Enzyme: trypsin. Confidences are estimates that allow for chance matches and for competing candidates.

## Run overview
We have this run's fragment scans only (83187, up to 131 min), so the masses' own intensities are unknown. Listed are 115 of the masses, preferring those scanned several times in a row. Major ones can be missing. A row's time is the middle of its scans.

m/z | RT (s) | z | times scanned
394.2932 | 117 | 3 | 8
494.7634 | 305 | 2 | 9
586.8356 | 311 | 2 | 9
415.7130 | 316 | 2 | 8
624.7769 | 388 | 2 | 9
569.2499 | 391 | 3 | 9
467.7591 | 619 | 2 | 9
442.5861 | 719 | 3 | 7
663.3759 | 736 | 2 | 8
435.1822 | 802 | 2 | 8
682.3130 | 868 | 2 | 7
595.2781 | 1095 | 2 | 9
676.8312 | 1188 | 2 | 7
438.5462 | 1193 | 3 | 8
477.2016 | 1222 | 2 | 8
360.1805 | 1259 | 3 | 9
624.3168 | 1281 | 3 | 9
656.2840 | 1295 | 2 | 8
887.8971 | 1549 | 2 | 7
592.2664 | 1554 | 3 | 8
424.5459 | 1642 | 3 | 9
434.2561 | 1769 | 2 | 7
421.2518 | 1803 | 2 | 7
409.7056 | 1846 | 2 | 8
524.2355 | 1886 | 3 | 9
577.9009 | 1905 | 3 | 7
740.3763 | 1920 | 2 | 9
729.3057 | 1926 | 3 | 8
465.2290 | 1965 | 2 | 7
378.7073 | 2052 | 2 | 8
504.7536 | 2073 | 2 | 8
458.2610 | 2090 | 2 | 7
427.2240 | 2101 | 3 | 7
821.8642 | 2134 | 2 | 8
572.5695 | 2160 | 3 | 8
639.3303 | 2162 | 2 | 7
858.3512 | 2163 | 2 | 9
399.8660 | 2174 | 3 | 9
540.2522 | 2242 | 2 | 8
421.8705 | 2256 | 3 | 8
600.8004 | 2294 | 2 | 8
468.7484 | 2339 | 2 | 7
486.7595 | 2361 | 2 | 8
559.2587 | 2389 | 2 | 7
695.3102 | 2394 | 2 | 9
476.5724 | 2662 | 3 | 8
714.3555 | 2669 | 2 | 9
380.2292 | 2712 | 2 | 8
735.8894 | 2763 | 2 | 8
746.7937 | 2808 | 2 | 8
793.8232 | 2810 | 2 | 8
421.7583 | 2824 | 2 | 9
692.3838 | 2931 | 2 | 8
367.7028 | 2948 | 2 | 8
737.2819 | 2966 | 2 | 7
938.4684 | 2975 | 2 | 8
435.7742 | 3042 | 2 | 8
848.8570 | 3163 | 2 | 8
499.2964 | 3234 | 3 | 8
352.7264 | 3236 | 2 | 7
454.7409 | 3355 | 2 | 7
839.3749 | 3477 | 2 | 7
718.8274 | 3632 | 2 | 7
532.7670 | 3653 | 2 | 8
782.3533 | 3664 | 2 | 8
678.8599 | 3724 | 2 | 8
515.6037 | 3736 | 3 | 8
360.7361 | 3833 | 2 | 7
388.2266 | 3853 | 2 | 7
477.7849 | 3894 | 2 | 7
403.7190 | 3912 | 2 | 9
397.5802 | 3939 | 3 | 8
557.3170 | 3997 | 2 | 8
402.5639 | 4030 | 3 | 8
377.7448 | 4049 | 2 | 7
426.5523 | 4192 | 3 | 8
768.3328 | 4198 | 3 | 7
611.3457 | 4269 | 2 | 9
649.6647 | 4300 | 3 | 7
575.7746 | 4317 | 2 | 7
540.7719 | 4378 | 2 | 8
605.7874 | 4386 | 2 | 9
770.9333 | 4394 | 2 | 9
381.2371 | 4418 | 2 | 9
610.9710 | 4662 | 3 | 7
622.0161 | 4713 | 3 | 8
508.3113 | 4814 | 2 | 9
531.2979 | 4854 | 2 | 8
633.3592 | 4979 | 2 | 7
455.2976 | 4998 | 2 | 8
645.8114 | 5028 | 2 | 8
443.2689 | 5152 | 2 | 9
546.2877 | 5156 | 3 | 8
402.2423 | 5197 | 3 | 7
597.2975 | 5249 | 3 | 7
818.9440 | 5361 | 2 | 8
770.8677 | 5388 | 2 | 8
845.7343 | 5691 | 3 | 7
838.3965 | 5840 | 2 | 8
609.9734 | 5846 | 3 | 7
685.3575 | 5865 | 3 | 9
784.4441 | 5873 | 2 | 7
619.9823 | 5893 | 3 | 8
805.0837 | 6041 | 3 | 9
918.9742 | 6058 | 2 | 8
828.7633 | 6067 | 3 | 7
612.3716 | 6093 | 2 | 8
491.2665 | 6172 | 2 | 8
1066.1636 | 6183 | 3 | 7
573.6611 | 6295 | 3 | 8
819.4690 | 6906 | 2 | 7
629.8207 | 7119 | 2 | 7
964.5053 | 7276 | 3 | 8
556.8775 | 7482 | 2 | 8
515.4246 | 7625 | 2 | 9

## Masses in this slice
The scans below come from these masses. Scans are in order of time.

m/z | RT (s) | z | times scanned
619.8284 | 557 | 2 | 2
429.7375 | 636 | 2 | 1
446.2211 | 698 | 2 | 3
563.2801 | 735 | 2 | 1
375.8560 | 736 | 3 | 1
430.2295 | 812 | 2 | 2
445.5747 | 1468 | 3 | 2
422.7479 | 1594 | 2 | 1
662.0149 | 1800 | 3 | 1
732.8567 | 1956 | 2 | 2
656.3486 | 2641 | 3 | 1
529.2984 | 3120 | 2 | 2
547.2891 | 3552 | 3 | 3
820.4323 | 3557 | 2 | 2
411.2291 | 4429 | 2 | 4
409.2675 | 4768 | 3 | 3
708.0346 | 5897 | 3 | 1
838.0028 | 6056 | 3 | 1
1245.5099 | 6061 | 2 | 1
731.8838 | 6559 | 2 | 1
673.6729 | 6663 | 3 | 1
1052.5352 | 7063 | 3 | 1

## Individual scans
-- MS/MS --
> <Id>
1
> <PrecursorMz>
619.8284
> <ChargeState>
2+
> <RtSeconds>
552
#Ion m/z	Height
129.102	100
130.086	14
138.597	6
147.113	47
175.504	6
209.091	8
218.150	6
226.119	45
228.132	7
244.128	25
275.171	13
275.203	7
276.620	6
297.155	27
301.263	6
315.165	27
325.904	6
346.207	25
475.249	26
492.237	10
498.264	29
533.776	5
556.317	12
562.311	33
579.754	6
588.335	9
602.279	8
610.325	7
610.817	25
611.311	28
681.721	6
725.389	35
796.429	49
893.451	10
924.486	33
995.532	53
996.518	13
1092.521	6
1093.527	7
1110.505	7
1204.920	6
Putative peptide: unassigned

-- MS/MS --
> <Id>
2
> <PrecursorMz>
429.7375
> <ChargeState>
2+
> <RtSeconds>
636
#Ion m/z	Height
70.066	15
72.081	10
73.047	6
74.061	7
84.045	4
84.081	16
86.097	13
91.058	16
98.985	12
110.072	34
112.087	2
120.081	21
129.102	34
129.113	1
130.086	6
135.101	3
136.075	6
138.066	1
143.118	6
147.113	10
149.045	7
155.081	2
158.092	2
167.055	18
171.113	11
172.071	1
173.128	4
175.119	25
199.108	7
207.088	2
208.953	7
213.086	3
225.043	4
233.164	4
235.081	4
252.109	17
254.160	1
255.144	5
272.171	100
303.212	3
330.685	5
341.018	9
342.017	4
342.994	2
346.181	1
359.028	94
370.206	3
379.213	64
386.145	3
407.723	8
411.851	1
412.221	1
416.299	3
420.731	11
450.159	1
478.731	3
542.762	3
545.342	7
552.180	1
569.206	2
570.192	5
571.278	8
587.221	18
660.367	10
Putative peptide: TPDEIKR
Assignment confidence: strong
Could also be: none
Fragment assignments: imm. P = 70.066; a1+ = 74.061; imm. E-H2O = 84.045; imm. K-NH3 = 84.081; imm. L/I = 86.097; imm. R-NH3 = 112.087; imm. R = 129.113; y1-NH3+ = 158.092; a2+ = 171.113; y1+ = 175.119; b2+ = 199.108; y2+ = 303.212; y5++ = 330.685; y6-H2O++ = 370.206; y6++ = 379.213; y3+ = 416.299; prec-H2O++ = 420.731; y4+ = 545.342; y5+ = 660.367

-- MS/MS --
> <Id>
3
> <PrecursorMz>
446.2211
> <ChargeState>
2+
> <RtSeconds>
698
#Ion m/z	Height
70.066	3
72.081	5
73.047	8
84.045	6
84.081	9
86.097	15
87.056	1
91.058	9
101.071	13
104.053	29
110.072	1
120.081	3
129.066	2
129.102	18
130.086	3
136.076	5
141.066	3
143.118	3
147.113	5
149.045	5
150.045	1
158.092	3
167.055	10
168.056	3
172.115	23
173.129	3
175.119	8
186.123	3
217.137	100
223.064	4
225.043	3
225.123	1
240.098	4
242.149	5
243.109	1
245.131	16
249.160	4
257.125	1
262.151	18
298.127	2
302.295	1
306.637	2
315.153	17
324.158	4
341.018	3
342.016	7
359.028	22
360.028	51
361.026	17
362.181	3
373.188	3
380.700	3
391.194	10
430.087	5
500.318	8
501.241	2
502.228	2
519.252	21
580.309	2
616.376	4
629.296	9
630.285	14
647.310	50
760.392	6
Putative peptide: MIQQESR
Assignment confidence: very strong
Could also be: none
Fragment assignments: imm. E-H2O = 84.045; imm. L/I = 86.097; imm. Q = 101.071; imm. M = 104.053; y1-NH3+ = 158.092; y1+ = 175.119; a2+ = 217.137; internal IQ = 242.149; b2+ = 245.131; internal QQ = 257.125; y2+ = 262.151; y5-H2O++ = 315.153; y5++ = 324.158; b3+ = 373.188; y6++ = 380.700; y3+ = 391.194; y4-H2O+ = 501.241; y4-NH3+ = 502.228; y4+ = 519.252; y5-H2O+ = 629.296; b5+ = 630.285; y5+ = 647.310; y6+ = 760.392

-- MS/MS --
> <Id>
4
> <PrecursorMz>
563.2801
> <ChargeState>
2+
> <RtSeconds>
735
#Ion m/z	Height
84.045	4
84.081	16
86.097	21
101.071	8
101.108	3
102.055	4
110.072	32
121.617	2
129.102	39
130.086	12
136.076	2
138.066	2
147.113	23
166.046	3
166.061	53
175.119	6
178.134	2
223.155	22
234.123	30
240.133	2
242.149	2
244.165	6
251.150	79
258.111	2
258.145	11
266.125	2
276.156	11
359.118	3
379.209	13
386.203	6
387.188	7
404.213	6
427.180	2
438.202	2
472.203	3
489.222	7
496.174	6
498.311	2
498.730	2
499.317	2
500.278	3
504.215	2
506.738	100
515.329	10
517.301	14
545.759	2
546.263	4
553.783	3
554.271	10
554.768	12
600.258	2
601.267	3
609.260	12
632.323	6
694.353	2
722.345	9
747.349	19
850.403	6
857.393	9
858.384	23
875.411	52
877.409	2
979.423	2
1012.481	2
Putative peptide: IHQDDIQEK
Assignment confidence: very strong
Could also be: none
Fragment assignments: imm. E-H2O = 84.045; imm. K-NH3 = 84.081; imm. L/I = 86.097; imm. Q = 101.071; imm. K = 101.108; imm. E = 102.055; imm. H = 110.072; y1-H2O+ = 129.102; y1-NH3+ = 130.086; y1+ = 147.113; a2+ = 223.155; internal IQ = 242.149; b2+ = 251.150; y2-H2O+ = 258.145; internal HQ = 266.125; y2+ = 276.156; internal QDD = 359.118; b3+ = 379.209; y3-H2O+ = 386.203; y3-NH3+ = 387.188; y3+ = 404.213; internal QDDI = 472.203; y4-NH3+ = 500.278; y8++ = 506.738; y4+ = 517.301; prec-H2O++ = 554.271; prec-NH3++ = 554.768; b5+ = 609.260; y5+ = 632.323; a6+ = 694.353; b6+ = 722.345; y6+ = 747.349; b7+ = 850.403; y7-H2O+ = 857.393; y7-NH3+ = 858.384; y7+ = 875.411; y8+ = 1012.481

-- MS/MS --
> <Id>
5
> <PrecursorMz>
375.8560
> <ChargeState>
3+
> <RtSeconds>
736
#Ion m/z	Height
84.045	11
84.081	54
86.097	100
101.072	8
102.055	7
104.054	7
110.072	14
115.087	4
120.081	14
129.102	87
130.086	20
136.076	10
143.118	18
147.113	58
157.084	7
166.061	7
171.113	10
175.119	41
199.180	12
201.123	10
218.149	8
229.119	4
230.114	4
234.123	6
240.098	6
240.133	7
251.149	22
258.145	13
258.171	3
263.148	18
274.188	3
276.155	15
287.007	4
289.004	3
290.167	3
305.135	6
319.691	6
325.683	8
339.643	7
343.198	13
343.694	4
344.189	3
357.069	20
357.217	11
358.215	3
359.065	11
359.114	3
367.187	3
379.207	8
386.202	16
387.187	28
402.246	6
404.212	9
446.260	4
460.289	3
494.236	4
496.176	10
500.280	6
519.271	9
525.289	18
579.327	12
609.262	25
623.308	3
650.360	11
Same neutral mass as scan 4, at another charge and at about the same time. The peaks in common include that scan's b2+, b3+, b5+, y1+, y2+ and y3+.
Putative peptide: IHQDDIQEK
Assignment confidence: very strong
Could also be: none
Fragment assignments: imm. E-H2O = 84.045; imm. K-NH3 = 84.081; imm. L/I = 86.097; imm. Q = 101.072; imm. E = 102.055; imm. H = 110.072; y1-H2O+ = 129.102; y1-NH3+ = 130.086; y1+ = 147.113; b2+ = 251.149; y2-H2O+ = 258.145; y2+ = 276.155; b5++ = 305.135; b3+ = 379.207; y3-H2O+ = 386.202; y3-NH3+ = 387.187; y3+ = 404.212; b4+ = 494.236; internal HQDD = 496.176; b5+ = 609.262

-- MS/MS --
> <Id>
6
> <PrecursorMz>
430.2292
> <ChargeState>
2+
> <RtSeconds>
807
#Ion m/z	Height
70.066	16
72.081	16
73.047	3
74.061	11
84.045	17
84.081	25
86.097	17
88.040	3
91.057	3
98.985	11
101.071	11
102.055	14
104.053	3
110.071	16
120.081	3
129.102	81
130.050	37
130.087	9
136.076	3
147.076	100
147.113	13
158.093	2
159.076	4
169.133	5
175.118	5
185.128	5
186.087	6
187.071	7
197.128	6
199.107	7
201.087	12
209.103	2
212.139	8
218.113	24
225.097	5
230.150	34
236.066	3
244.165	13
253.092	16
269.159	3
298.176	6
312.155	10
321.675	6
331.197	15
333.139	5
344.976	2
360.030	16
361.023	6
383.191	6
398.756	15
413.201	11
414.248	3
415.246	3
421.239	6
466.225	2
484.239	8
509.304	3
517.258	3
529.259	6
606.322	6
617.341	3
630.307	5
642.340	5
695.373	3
Putative peptide: TKTPVDAQ
Assignment confidence: very strong
Could also be: none
Fragment assignments: imm. P = 70.066; imm. V = 72.081; a1+ = 74.061; imm. Q-NH3 = 84.045; imm. K-NH3 = 84.081; imm. D = 88.040; imm. Q = 101.071; y1-NH3+ = 130.050; y1+ = 147.076; internal DA-CO = 159.076; internal PV-CO = 169.133; internal DA = 187.071; internal PV = 197.128; internal TP = 199.107; y2-NH3+ = 201.087; b2-H2O+ = 212.139; y2+ = 218.113; b2+ = 230.150; internal TPV = 298.176; internal PVD = 312.155; b6++ = 321.675; b3+ = 331.197; y3+ = 333.139; internal PVDA = 383.191; internal TPVD = 413.201; b5-H2O+ = 509.304; y5+ = 529.259; y6+ = 630.307; b6+ = 642.340; b7-H2O+ = 695.373

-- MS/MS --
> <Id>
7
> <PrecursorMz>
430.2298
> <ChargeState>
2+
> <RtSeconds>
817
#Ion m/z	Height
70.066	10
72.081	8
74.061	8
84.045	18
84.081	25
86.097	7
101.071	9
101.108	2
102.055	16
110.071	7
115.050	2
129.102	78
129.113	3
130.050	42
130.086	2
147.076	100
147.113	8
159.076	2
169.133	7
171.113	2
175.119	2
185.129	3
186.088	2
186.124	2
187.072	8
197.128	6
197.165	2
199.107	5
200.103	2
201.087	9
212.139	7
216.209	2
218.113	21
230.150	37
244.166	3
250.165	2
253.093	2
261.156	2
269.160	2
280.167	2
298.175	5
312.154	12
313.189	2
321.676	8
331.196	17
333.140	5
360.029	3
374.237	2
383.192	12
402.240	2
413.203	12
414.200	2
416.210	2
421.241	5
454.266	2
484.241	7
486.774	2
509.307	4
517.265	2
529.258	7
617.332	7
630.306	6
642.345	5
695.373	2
The same precursor as scan 6 and at about the same time. Recurring here: scan 6's b3+, b6+, b6++, y1+, y2+, y3+, y5+ and y6+.
Putative peptide: TKTPVDAQ
Assignment confidence: very strong
Could also be: none
Fragment assignments: imm. P = 70.066; imm. V = 72.081; a1+ = 74.061; imm. Q-NH3 = 84.045; imm. K-NH3 = 84.081; imm. Q = 101.071; imm. K = 101.108; y1-NH3+ = 130.050; y1+ = 147.076; internal DA-CO = 159.076; internal PV-CO = 169.133; internal TP-CO = 171.113; internal DA = 187.072; internal PV = 197.128; internal TP = 199.107; y2-H2O+ = 200.103; y2-NH3+ = 201.087; b2-H2O+ = 212.139; y2+ = 218.113; b2+ = 230.150; internal TPV-H2O = 280.167; internal TPV = 298.175; internal PVD = 312.154; b3-H2O+ = 313.189; b6++ = 321.676; b3+ = 331.196; y3+ = 333.140; internal PVDA = 383.192; internal TPVD = 413.203; y4-H2O+ = 414.200; b5-H2O+ = 509.307; y5+ = 529.258; y6+ = 630.306; b6+ = 642.345; b7-H2O+ = 695.373

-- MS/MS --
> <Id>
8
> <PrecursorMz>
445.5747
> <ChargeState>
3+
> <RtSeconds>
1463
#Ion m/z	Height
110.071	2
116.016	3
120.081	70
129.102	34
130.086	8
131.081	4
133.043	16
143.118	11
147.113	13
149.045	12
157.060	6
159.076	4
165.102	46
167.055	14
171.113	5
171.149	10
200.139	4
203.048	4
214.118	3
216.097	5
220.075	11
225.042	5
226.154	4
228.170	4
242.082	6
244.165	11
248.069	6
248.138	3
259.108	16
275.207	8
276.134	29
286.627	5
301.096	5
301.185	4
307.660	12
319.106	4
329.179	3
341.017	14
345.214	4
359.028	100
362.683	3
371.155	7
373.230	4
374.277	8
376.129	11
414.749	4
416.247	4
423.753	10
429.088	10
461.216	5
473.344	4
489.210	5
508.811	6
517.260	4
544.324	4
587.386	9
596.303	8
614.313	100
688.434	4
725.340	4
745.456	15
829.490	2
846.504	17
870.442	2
Putative peptide: C(cam)SAGITGTNVVKK
Assignment confidence: very strong
Could also be: none
Fragment assignments: y1-H2O+ = 129.102; y1-NH3+ = 130.086; a1+ = 133.043; y1+ = 147.113; internal SAG = 216.097; a2+ = 220.075; b2+ = 248.069; y2+ = 275.207; b3-H2O+ = 301.096; b3+ = 319.106; internal SAGI = 329.179; y7++ = 373.230; y3+ = 374.277; b4+ = 376.129; y8-H2O++ = 414.749; y8++ = 423.753; a5+ = 461.216; y4+ = 473.344; b5+ = 489.210; y10++ = 508.811; y11++ = 544.324; y5+ = 587.386; y6+ = 688.434; y7+ = 745.456; y8+ = 846.504

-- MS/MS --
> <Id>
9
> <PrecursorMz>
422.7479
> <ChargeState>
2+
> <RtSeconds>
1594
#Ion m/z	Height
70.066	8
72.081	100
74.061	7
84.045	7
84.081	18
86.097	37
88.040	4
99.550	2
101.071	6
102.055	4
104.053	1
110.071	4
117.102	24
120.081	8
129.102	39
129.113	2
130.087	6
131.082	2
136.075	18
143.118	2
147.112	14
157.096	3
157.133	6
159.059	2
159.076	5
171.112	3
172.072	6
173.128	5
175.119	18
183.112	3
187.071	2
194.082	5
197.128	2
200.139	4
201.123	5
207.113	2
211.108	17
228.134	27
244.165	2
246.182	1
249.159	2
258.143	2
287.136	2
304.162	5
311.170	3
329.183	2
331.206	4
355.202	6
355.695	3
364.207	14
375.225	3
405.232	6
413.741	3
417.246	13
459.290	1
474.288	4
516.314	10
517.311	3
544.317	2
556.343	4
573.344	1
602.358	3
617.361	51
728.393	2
Putative peptide: VQTVIER
Assignment confidence: moderate
Could also be: none
Fragment assignments: imm. V = 72.081; imm. T = 74.061; imm. E-H2O = 84.045; imm. L/I = 86.097; imm. Q = 101.071; imm. E = 102.055; imm. R = 129.113; internal TV-CO = 173.128; y1+ = 175.119; internal TV-H2O = 183.112; a2+ = 200.139; internal TV = 201.123; b2-NH3+ = 211.108; b2+ = 228.134; y2-NH3+ = 287.136; y2+ = 304.162; b3-H2O+ = 311.170; b3+ = 329.183; y6-H2O++ = 364.207; prec-H2O++ = 413.741; y3+ = 417.246; y4+ = 516.314; y5+ = 617.361; y6-NH3+ = 728.393

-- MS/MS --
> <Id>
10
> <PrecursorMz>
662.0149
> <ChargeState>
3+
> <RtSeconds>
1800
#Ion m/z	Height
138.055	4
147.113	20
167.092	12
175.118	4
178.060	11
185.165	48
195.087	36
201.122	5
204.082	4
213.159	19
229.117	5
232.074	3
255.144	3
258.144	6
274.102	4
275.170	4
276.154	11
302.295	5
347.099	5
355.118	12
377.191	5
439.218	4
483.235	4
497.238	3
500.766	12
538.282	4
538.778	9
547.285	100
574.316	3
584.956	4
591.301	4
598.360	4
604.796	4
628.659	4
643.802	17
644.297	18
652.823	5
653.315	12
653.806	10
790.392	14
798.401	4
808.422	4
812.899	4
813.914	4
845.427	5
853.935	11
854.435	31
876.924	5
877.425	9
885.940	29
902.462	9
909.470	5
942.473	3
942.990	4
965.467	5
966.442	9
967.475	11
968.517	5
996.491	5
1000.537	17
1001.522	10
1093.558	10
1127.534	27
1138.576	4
Putative peptide: VIEQM(ox)TKHPLTDQGIEK selected as M+1
Assignment confidence: moderate
Could also be: none
Fragment assignments: y1+ = 147.113; a2+ = 185.165; b2+ = 213.159; y2-H2O+ = 258.144; y2+ = 276.154; y9++ = 500.766; y5+ = 574.316; y7+ = 790.392; y14-NH3++ = 812.899; b15-H2O++ = 845.427; y15-CH4SO++ = 853.935; b15++ = 854.435; y15-H2O++ = 876.924; y15-NH3++ = 877.425; y15++ = 885.940; y16++ = 942.473; y9+ = 1000.537

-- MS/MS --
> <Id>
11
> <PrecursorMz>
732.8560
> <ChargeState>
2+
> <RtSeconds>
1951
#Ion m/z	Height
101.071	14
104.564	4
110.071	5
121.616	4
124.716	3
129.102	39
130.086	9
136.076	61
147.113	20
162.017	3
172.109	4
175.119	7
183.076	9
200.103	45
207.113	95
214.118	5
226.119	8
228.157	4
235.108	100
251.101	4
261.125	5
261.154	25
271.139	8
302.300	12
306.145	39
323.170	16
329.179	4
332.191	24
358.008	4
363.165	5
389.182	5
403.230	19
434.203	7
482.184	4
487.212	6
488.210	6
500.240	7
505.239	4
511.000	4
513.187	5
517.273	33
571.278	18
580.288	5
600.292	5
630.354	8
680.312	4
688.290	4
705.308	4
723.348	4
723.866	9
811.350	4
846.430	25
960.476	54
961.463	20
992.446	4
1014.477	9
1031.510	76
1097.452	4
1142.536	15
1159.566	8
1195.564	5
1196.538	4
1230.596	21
Putative peptide: AYAQANDTINAANK
Assignment confidence: very strong
Could also be: none
Fragment assignments: imm. Q = 101.071; y1-H2O+ = 129.102; y1-NH3+ = 130.086; imm. Y = 136.076; y1+ = 147.113; internal AQ-CO = 172.109; internal AQ = 200.103; a2+ = 207.113; b2+ = 235.108; y2+ = 261.154; internal AQA = 271.139; b3+ = 306.145; internal TIN = 329.179; y3+ = 332.191; internal YAQ = 363.165; y4+ = 403.230; b4+ = 434.203; b5-NH3+ = 488.210; y5-NH3+ = 500.240; b5+ = 505.239; y5+ = 517.273; y11-H2O++ = 571.278; y11++ = 580.288; y6+ = 630.354; y8+ = 846.430; y9+ = 960.476; y10-NH3+ = 1014.477; y10+ = 1031.510; y11-NH3+ = 1142.536; y11+ = 1159.566; y12+ = 1230.596

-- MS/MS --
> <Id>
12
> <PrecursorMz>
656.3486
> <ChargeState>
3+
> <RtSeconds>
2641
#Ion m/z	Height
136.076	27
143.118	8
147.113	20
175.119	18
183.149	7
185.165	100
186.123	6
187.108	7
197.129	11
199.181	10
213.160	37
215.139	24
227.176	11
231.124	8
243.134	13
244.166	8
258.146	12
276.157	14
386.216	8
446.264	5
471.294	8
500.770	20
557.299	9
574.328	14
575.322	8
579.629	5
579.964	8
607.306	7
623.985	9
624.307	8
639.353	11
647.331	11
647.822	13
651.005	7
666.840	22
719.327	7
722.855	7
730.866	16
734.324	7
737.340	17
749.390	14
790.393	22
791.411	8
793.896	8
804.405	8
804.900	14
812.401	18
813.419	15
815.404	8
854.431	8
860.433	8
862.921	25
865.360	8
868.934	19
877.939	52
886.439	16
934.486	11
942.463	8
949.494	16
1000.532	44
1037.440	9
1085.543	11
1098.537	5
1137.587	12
Putative peptide: VIEQMTKHPLTDQGIEK
Assignment confidence: very strong
Could also be: none
Fragment assignments: y1+ = 147.113; a2+ = 185.165; internal LT-H2O = 197.129; b2+ = 213.160; internal LT = 215.139; internal IE = 243.134; y2-H2O+ = 258.146; y2+ = 276.157; y4+ = 446.264; y9++ = 500.770; y5-NH3+ = 557.299; y13++ = 749.390; y7+ = 790.393; y14-H2O++ = 804.405; y14-NH3++ = 804.900; y14++ = 813.419; y15-H2O++ = 868.934; y15++ = 877.939; y16++ = 934.486; b8-H2O+ = 949.494; y9+ = 1000.532; y10+ = 1137.587

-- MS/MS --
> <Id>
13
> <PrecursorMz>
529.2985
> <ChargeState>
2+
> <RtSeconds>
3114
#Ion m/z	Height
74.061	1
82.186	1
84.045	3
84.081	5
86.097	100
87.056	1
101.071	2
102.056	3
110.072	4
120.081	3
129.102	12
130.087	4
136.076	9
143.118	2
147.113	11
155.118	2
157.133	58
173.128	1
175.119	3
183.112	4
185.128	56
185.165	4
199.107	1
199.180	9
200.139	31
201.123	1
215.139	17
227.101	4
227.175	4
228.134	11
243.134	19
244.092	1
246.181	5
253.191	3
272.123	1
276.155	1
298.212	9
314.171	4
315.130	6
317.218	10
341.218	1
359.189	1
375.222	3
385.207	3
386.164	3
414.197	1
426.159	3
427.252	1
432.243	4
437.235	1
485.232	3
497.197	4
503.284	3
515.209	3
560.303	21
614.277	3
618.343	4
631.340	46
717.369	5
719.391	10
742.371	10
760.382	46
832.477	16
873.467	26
Putative peptide: ALIEAGADAVK
Assignment confidence: very strong
Could also be: none
Fragment assignments: imm. E-H2O = 84.045; imm. K-NH3 = 84.081; imm. L/I = 86.097; imm. E = 102.056; y1-H2O+ = 129.102; y1-NH3+ = 130.087; y1+ = 147.113; a2+ = 157.133; b2+ = 185.128; internal LI-CO = 199.180; internal IE-CO = 215.139; internal LI = 227.175; internal IE = 243.134; internal GAD = 244.092; y2+ = 246.181; b3+ = 298.212; internal IEA = 314.171; internal AGAD = 315.130; y3+ = 317.218; b4+ = 427.252; y4+ = 432.243; y9++ = 437.235; y5+ = 503.284; y6+ = 560.303; y7+ = 631.340; y8-H2O+ = 742.371; y8+ = 760.382; y9+ = 873.467

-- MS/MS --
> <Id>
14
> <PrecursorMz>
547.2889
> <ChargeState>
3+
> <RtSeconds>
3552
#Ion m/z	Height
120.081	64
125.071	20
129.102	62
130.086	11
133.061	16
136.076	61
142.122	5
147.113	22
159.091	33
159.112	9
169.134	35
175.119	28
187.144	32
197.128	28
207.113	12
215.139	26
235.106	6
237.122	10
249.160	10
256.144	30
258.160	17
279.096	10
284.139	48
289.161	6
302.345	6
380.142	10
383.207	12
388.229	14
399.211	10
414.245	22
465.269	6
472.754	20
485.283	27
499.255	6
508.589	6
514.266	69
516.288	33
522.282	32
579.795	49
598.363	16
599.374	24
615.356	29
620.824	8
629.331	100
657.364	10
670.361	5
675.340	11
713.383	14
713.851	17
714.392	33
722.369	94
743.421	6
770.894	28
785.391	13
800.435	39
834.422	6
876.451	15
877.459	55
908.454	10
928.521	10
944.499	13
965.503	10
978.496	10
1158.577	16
Putative peptide: VPWVDDKGQVQVNR
Assignment confidence: very strong
Could also be: none
Fragment assignments: imm. W = 159.091; a2+ = 169.134; y1+ = 175.119; b2+ = 197.128; internal PW-CO = 256.144; internal PW = 284.139; y2+ = 289.161; b3+ = 383.207; y3+ = 388.229; y13+++ = 514.266; y4+ = 516.288; y9++ = 522.282; y10++ = 579.795; y5+ = 615.356; y11++ = 629.331; y12-NH3++ = 713.851; y12++ = 722.369; y6+ = 743.421; y13++ = 770.894; y7+ = 800.435; y10+ = 1158.577

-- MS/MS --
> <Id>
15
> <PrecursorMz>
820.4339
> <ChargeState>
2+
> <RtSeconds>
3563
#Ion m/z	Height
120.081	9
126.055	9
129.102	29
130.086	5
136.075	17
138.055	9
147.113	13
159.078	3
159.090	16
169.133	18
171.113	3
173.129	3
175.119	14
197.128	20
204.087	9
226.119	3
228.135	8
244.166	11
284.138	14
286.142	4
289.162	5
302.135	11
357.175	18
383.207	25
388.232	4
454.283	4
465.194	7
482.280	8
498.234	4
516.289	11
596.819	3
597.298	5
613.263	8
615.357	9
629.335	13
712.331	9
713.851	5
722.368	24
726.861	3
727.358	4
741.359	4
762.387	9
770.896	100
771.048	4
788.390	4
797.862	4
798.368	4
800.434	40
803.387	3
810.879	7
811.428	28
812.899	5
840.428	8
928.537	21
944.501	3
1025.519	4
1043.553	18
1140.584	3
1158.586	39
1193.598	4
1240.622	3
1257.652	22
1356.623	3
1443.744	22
The same neutral mass as scan 14, in a different charge state and at about the same time. The peaks in common include that scan's y3+, y4+, y5+, y7+, y10+, y11++, y12++ and y13++.
Putative peptide: VPWVDDKGQVQVNR
Assignment confidence: very strong
Could also be: none
Fragment assignments: imm. W = 159.090; a2+ = 169.133; y1+ = 175.119; b2+ = 197.128; internal QV = 228.135; internal PW = 284.138; y2+ = 289.162; b3+ = 383.207; y3+ = 388.232; a4+ = 454.283; b4+ = 482.280; internal PWVD = 498.234; y4+ = 516.289; b5+ = 597.298; internal PWVDD = 613.263; y5+ = 615.357; y11++ = 629.335; b6+ = 712.331; y12-NH3++ = 713.851; y12++ = 722.368; internal PWVDDK = 741.359; y13-NH3++ = 762.387; y13++ = 770.896; y7+ = 800.434; prec-H2O++ = 811.428; b7+ = 840.428; y8+ = 928.537; b9+ = 1025.519; y9+ = 1043.553; y10-H2O+ = 1140.584; y10+ = 1158.586; y11-NH3+ = 1240.622; y11+ = 1257.652; y12+ = 1443.744

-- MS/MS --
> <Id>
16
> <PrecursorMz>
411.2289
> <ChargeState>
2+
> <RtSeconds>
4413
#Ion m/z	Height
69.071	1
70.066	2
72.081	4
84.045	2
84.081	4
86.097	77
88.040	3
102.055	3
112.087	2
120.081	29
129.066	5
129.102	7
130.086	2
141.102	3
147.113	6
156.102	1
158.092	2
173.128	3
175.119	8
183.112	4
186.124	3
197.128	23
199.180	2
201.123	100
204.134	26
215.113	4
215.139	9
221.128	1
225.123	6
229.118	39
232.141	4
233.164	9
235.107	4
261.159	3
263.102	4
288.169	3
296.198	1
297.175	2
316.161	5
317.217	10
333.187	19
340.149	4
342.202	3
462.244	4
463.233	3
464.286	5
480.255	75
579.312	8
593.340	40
Putative peptide: DLIFTGR
Assignment confidence: weak
Could also be: DLLFTGR (very weak)
Fragment assignments, assuming the first: imm. L/I = 86.097; a1+ = 88.040; imm. R-NH3 = 112.087; imm. F = 120.081; y1-NH3+ = 158.092; y1+ = 175.119; a2+ = 201.123; y2-NH3+ = 215.113; b2+ = 229.118; y2+ = 232.141; internal IF-CO = 233.164; internal IF = 261.159; y5-H2O++ = 288.169; y5++ = 297.175; y3-NH3+ = 316.161; y3+ = 333.187; b3+ = 342.202; y4-H2O+ = 462.244; y4-NH3+ = 463.233; y4+ = 480.255; y5+ = 593.340

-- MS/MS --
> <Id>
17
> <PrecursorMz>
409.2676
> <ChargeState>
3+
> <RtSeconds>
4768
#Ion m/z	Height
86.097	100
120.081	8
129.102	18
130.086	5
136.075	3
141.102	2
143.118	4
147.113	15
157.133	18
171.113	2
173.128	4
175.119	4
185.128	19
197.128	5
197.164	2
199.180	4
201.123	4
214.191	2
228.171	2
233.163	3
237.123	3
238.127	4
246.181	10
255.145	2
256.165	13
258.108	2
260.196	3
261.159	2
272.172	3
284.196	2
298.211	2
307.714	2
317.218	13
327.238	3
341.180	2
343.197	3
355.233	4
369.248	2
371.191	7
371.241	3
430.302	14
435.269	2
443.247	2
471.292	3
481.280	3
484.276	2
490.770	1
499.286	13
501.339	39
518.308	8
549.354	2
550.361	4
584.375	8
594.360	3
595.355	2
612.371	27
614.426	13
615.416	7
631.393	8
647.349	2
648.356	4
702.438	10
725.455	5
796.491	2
Putative peptide: KIAEGLIALAVK
Assignment confidence: very strong
Could also be: none
Fragment assignments: imm. L/I = 86.097; y1-H2O+ = 129.102; y1-NH3+ = 130.086; internal GL-CO = 143.118; y1+ = 147.113; internal IA-CO = 157.133; internal GL = 171.113; internal IA = 185.128; a2+ = 214.191; y2-H2O+ = 228.171; y2+ = 246.181; internal ALA = 256.165; internal AEG = 258.108; internal GLI = 284.196; internal LIA = 298.211; y6++ = 307.714; y3+ = 317.218; internal GLIA = 355.233; internal IALA = 369.248; internal IAEG = 371.191; y4+ = 430.302; a5+ = 471.292; b5-H2O+ = 481.280; b5+ = 499.286; y5+ = 501.339; y11++ = 549.354; a6+ = 584.375; b6-H2O+ = 594.360; b6+ = 612.371; y6+ = 614.426; b7+ = 725.455; b8+ = 796.491

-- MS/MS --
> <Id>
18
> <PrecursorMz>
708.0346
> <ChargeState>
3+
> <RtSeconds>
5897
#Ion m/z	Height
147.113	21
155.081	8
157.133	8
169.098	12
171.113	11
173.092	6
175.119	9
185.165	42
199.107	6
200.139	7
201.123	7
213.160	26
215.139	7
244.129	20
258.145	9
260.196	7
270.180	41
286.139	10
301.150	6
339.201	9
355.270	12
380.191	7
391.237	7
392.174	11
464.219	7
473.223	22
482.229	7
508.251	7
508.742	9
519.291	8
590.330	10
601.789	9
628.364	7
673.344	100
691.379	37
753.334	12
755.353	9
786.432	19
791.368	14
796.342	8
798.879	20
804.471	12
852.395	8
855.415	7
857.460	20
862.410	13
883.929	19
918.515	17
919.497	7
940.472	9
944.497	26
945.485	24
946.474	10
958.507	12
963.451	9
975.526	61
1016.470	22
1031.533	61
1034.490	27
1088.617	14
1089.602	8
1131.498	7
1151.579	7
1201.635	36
Putative peptide: EIHAGPGEATAIGNITAQMLK
Assignment confidence: very strong
Could also be: none
Fragment assignments: y1+ = 147.113; a2+ = 215.139; internal ATA = 244.129; y2+ = 260.196; internal TAQ = 301.150; b3+ = 380.191; y3+ = 391.237; b10-H2O++ = 473.223; b10++ = 482.229; b5+ = 508.251; b11-H2O++ = 508.742; y4+ = 519.291; y5+ = 590.330; y6+ = 691.379; b8+ = 791.368; y7+ = 804.471; b9+ = 862.410; y8+ = 918.515; y9-NH3+ = 958.507; b10+ = 963.451; y9+ = 975.526; b11-H2O+ = 1016.470; b11+ = 1034.490; y10+ = 1088.617
Likely co-fragmented peptide: VIGLSSALPAIC(cam)GR, charge 2, m/z 707.40; its peaks: y1+ = 175.119; b2+ = 213.160; b3+ = 270.180; b7+ = 628.364; y6+ = 673.344; y7+ = 786.432; y8+ = 857.460; y9+ = 944.497; y10+ = 1031.533; y12+ = 1201.635

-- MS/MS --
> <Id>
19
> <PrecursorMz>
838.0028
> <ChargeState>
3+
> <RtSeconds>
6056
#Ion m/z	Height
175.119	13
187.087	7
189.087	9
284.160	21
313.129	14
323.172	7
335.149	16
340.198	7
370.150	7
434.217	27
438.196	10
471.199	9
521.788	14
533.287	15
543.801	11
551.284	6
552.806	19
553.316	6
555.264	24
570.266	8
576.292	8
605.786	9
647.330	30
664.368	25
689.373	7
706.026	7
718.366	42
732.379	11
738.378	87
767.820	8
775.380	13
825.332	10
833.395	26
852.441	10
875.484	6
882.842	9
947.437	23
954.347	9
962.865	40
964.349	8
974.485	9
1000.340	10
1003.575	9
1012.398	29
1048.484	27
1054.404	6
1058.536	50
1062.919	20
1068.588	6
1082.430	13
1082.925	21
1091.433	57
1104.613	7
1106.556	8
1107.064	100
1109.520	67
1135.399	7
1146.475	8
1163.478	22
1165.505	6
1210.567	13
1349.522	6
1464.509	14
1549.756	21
Putative peptide: GSWGTVC(cam)DDYWDTNDANVVC(cam)R with a sodium ion in place of a proton (+21.982 Da); the site is not settled
Assignment confidence: strong
Could also be: none
Fragment assignments: y1+ = 175.119; b3-H2O+ = 313.129; y2+ = 335.149; b4-H2O+ = 370.150; y3+ = 434.217; b5-H2O+ = 471.199; y4+ = 533.287; b6-H2O+ = 570.266; y5+ = 647.330; y6+ = 718.366; y12++ = 767.820; y13++ = 825.332; y7+ = 833.395; y14++ = 882.842; y8+ = 947.437; y15-NH3++ = 954.347; y15++ = 962.865; y16++ = 1012.398; y9+ = 1048.484; y17-NH3++ = 1054.404; y17++ = 1062.919; y18-H2O++ = 1082.430; y18-NH3++ = 1082.925; y18++ = 1091.433; b12+ = 1464.509

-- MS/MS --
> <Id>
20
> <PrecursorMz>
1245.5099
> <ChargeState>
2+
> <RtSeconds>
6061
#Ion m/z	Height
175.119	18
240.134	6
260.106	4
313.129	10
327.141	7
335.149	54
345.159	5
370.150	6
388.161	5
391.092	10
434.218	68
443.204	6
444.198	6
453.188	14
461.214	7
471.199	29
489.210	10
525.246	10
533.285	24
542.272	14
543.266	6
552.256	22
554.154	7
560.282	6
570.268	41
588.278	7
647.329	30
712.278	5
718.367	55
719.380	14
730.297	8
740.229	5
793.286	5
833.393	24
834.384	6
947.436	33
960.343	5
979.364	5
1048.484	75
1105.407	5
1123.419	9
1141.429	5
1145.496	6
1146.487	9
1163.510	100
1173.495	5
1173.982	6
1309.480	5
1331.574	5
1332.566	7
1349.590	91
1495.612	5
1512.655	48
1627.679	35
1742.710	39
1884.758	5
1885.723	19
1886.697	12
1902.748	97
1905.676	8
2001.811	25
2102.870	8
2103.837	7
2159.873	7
Against scan 19, the neutral mass is about 21.98 Da lighter. Recurring here: that scan's y2+, y3+, y4+, y5+, y6+, y7+, y8+ and y9+.
Putative peptide: GSWGTVC(cam)DDYWDTNDANVVC(cam)R
Assignment confidence: very strong
Could also be: none
Fragment assignments: y1+ = 175.119; internal VC(cam) = 260.106; b3-H2O+ = 313.129; y2+ = 335.149; internal WGT = 345.159; b4-H2O+ = 370.150; b4+ = 388.161; internal C(cam)DD = 391.092; y3+ = 434.218; a5+ = 461.214; b5-H2O+ = 471.199; b5+ = 489.210; y4+ = 533.285; internal C(cam)DDY = 554.154; a6+ = 560.282; b6-H2O+ = 570.268; b6+ = 588.278; y5+ = 647.329; y6+ = 718.367; b7-H2O+ = 730.297; y7+ = 833.393; y8+ = 947.436; b9-H2O+ = 960.343; y9+ = 1048.484; b10-H2O+ = 1123.419; b10+ = 1141.429; y10-H2O+ = 1145.496; y10-NH3+ = 1146.487; y10+ = 1163.510; y11-H2O+ = 1331.574; y11-NH3+ = 1332.566; y11+ = 1349.590; y12+ = 1512.655; y13+ = 1627.679; y14+ = 1742.710; y15-NH3+ = 1885.723; y15+ = 1902.748; y16+ = 2001.811; y17+ = 2102.870; y18+ = 2159.873

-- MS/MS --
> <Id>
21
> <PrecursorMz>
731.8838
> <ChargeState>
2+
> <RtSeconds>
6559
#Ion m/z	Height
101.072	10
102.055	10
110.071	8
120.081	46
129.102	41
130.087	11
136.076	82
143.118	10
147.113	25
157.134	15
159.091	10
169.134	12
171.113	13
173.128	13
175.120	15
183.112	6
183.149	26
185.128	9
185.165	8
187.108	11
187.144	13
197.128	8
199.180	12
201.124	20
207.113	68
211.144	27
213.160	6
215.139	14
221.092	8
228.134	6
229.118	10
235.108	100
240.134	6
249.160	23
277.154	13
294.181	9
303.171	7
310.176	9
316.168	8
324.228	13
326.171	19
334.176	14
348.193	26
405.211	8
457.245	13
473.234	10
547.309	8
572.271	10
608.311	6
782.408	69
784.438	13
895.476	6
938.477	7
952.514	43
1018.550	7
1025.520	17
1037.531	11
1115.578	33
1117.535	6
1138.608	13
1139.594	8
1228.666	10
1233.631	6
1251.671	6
Putative peptide: AYLYGLPLDFYK
Assignment confidence: very strong
Could also be: none
Fragment assignments: imm. F = 120.081; y1-H2O+ = 129.102; y1-NH3+ = 130.087; imm. Y = 136.076; internal GL-CO = 143.118; y1+ = 147.113; internal GL = 171.113; internal LP-CO = 183.149; internal LD-CO = 201.124; a2+ = 207.113; internal LP = 211.144; internal YG = 221.092; internal LD = 229.118; b2+ = 235.108; internal YL-CO = 249.160; internal YL = 277.154; y2+ = 310.176; internal LPL = 324.228; internal PLD = 326.171; internal LYG = 334.176; b3+ = 348.193; y3+ = 457.245; y4+ = 572.271; y6+ = 782.408; y8+ = 952.514; y9+ = 1115.578; y10+ = 1228.666

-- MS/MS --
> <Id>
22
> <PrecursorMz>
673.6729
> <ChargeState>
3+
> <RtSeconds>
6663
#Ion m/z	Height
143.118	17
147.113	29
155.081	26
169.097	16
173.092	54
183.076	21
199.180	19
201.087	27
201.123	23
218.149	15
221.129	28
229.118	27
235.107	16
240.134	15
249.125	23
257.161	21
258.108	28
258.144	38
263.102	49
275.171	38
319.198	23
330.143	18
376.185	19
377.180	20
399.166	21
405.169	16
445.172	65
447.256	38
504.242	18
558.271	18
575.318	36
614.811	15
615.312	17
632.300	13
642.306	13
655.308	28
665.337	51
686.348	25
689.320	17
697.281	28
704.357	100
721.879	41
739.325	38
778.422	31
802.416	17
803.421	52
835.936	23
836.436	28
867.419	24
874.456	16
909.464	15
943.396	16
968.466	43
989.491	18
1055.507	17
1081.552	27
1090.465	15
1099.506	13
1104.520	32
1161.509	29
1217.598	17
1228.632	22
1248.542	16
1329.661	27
Putative peptide: AADFVQGLIDDAVEQGATAK
Assignment confidence: very strong
Could also be: none
Fragment assignments: y1+ = 147.113; y2-NH3+ = 201.123; y2+ = 218.149; b3+ = 258.108; y3+ = 319.198; a4+ = 377.180; b4+ = 405.169; y5+ = 447.256; b5+ = 504.242; y6+ = 575.318; b6+ = 632.300; y7-H2O+ = 686.348; b7+ = 689.320; y7+ = 704.357; b8+ = 802.416; y8+ = 803.421; y9+ = 874.456; y10+ = 989.491; y11+ = 1104.520; y12+ = 1217.598
Likely co-fragmented peptide: EAFDLITFLTKGEYDQK, charge 3, m/z 673.34; its peaks: b2+ = 201.087; y2+ = 275.171; y6+ = 739.325; y7+ = 867.419; y8+ = 968.466; y9+ = 1081.552; y11+ = 1329.661

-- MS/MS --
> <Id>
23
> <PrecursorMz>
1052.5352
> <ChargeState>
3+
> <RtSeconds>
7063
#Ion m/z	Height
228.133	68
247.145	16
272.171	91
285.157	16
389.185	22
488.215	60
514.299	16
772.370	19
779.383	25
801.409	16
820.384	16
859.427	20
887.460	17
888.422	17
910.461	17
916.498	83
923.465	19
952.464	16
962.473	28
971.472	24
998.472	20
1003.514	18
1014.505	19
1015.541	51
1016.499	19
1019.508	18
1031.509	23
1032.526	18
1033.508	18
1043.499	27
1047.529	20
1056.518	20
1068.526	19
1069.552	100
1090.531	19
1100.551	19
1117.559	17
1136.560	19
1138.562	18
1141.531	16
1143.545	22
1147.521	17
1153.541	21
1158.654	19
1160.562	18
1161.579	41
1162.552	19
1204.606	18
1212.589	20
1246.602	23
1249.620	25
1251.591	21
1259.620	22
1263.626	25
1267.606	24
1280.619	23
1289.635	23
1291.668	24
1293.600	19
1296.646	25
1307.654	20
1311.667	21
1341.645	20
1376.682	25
Putative peptide: FVVETADAEIKAAGSDLQYEVGTMIEIPR selected as M+3
Assignment confidence: weak
Could also be: none
Fragment assignments: b2+ = 247.145; y2+ = 272.171; internal VGTM = 389.185; y4+ = 514.299; b17++ = 859.427; y8+ = 916.498; b18++ = 923.465; y9+ = 1015.541; b22-H2O++ = 1138.562; b24++ = 1263.626; y24-NH3++ = 1280.619; y11-H2O+ = 1289.635; y11+ = 1307.654

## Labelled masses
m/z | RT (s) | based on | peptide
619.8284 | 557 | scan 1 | unknown
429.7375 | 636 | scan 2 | TPDEIKR
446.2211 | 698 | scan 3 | MIQQESR
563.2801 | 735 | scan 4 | IHQDDIQEK
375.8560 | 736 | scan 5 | IHQDDIQEK
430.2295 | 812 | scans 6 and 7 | TKTPVDAQ
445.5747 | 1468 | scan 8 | C(cam)SAGITGTNVVKK
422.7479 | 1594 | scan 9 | VQTVIER (uncertain)
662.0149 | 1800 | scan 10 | VIEQM(ox)TKHPLTDQGIEK selected as M+1 (uncertain)
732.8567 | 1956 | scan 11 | AYAQANDTINAANK
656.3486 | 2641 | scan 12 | VIEQMTKHPLTDQGIEK
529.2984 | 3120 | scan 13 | ALIEAGADAVK
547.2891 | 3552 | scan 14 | VPWVDDKGQVQVNR
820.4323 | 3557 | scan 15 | VPWVDDKGQVQVNR
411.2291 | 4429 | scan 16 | DLIFTGR (I or L uncertain)
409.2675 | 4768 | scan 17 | KIAEGLIALAVK
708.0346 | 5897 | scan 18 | EIHAGPGEATAIGNITAQMLK
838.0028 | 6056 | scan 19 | GSWGTVC(cam)DDYWDTNDANVVC(cam)R + a sodium ion in place of a proton (+21.982 Da) (site open)
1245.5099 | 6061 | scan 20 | GSWGTVC(cam)DDYWDTNDANVVC(cam)R
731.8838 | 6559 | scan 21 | AYLYGLPLDFYK
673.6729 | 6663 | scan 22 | AADFVQGLIDDAVEQGATAK
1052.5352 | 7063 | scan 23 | FVVETADAEIKAAGSDLQYEVGTMIEIPR selected as M+3 (uncertain)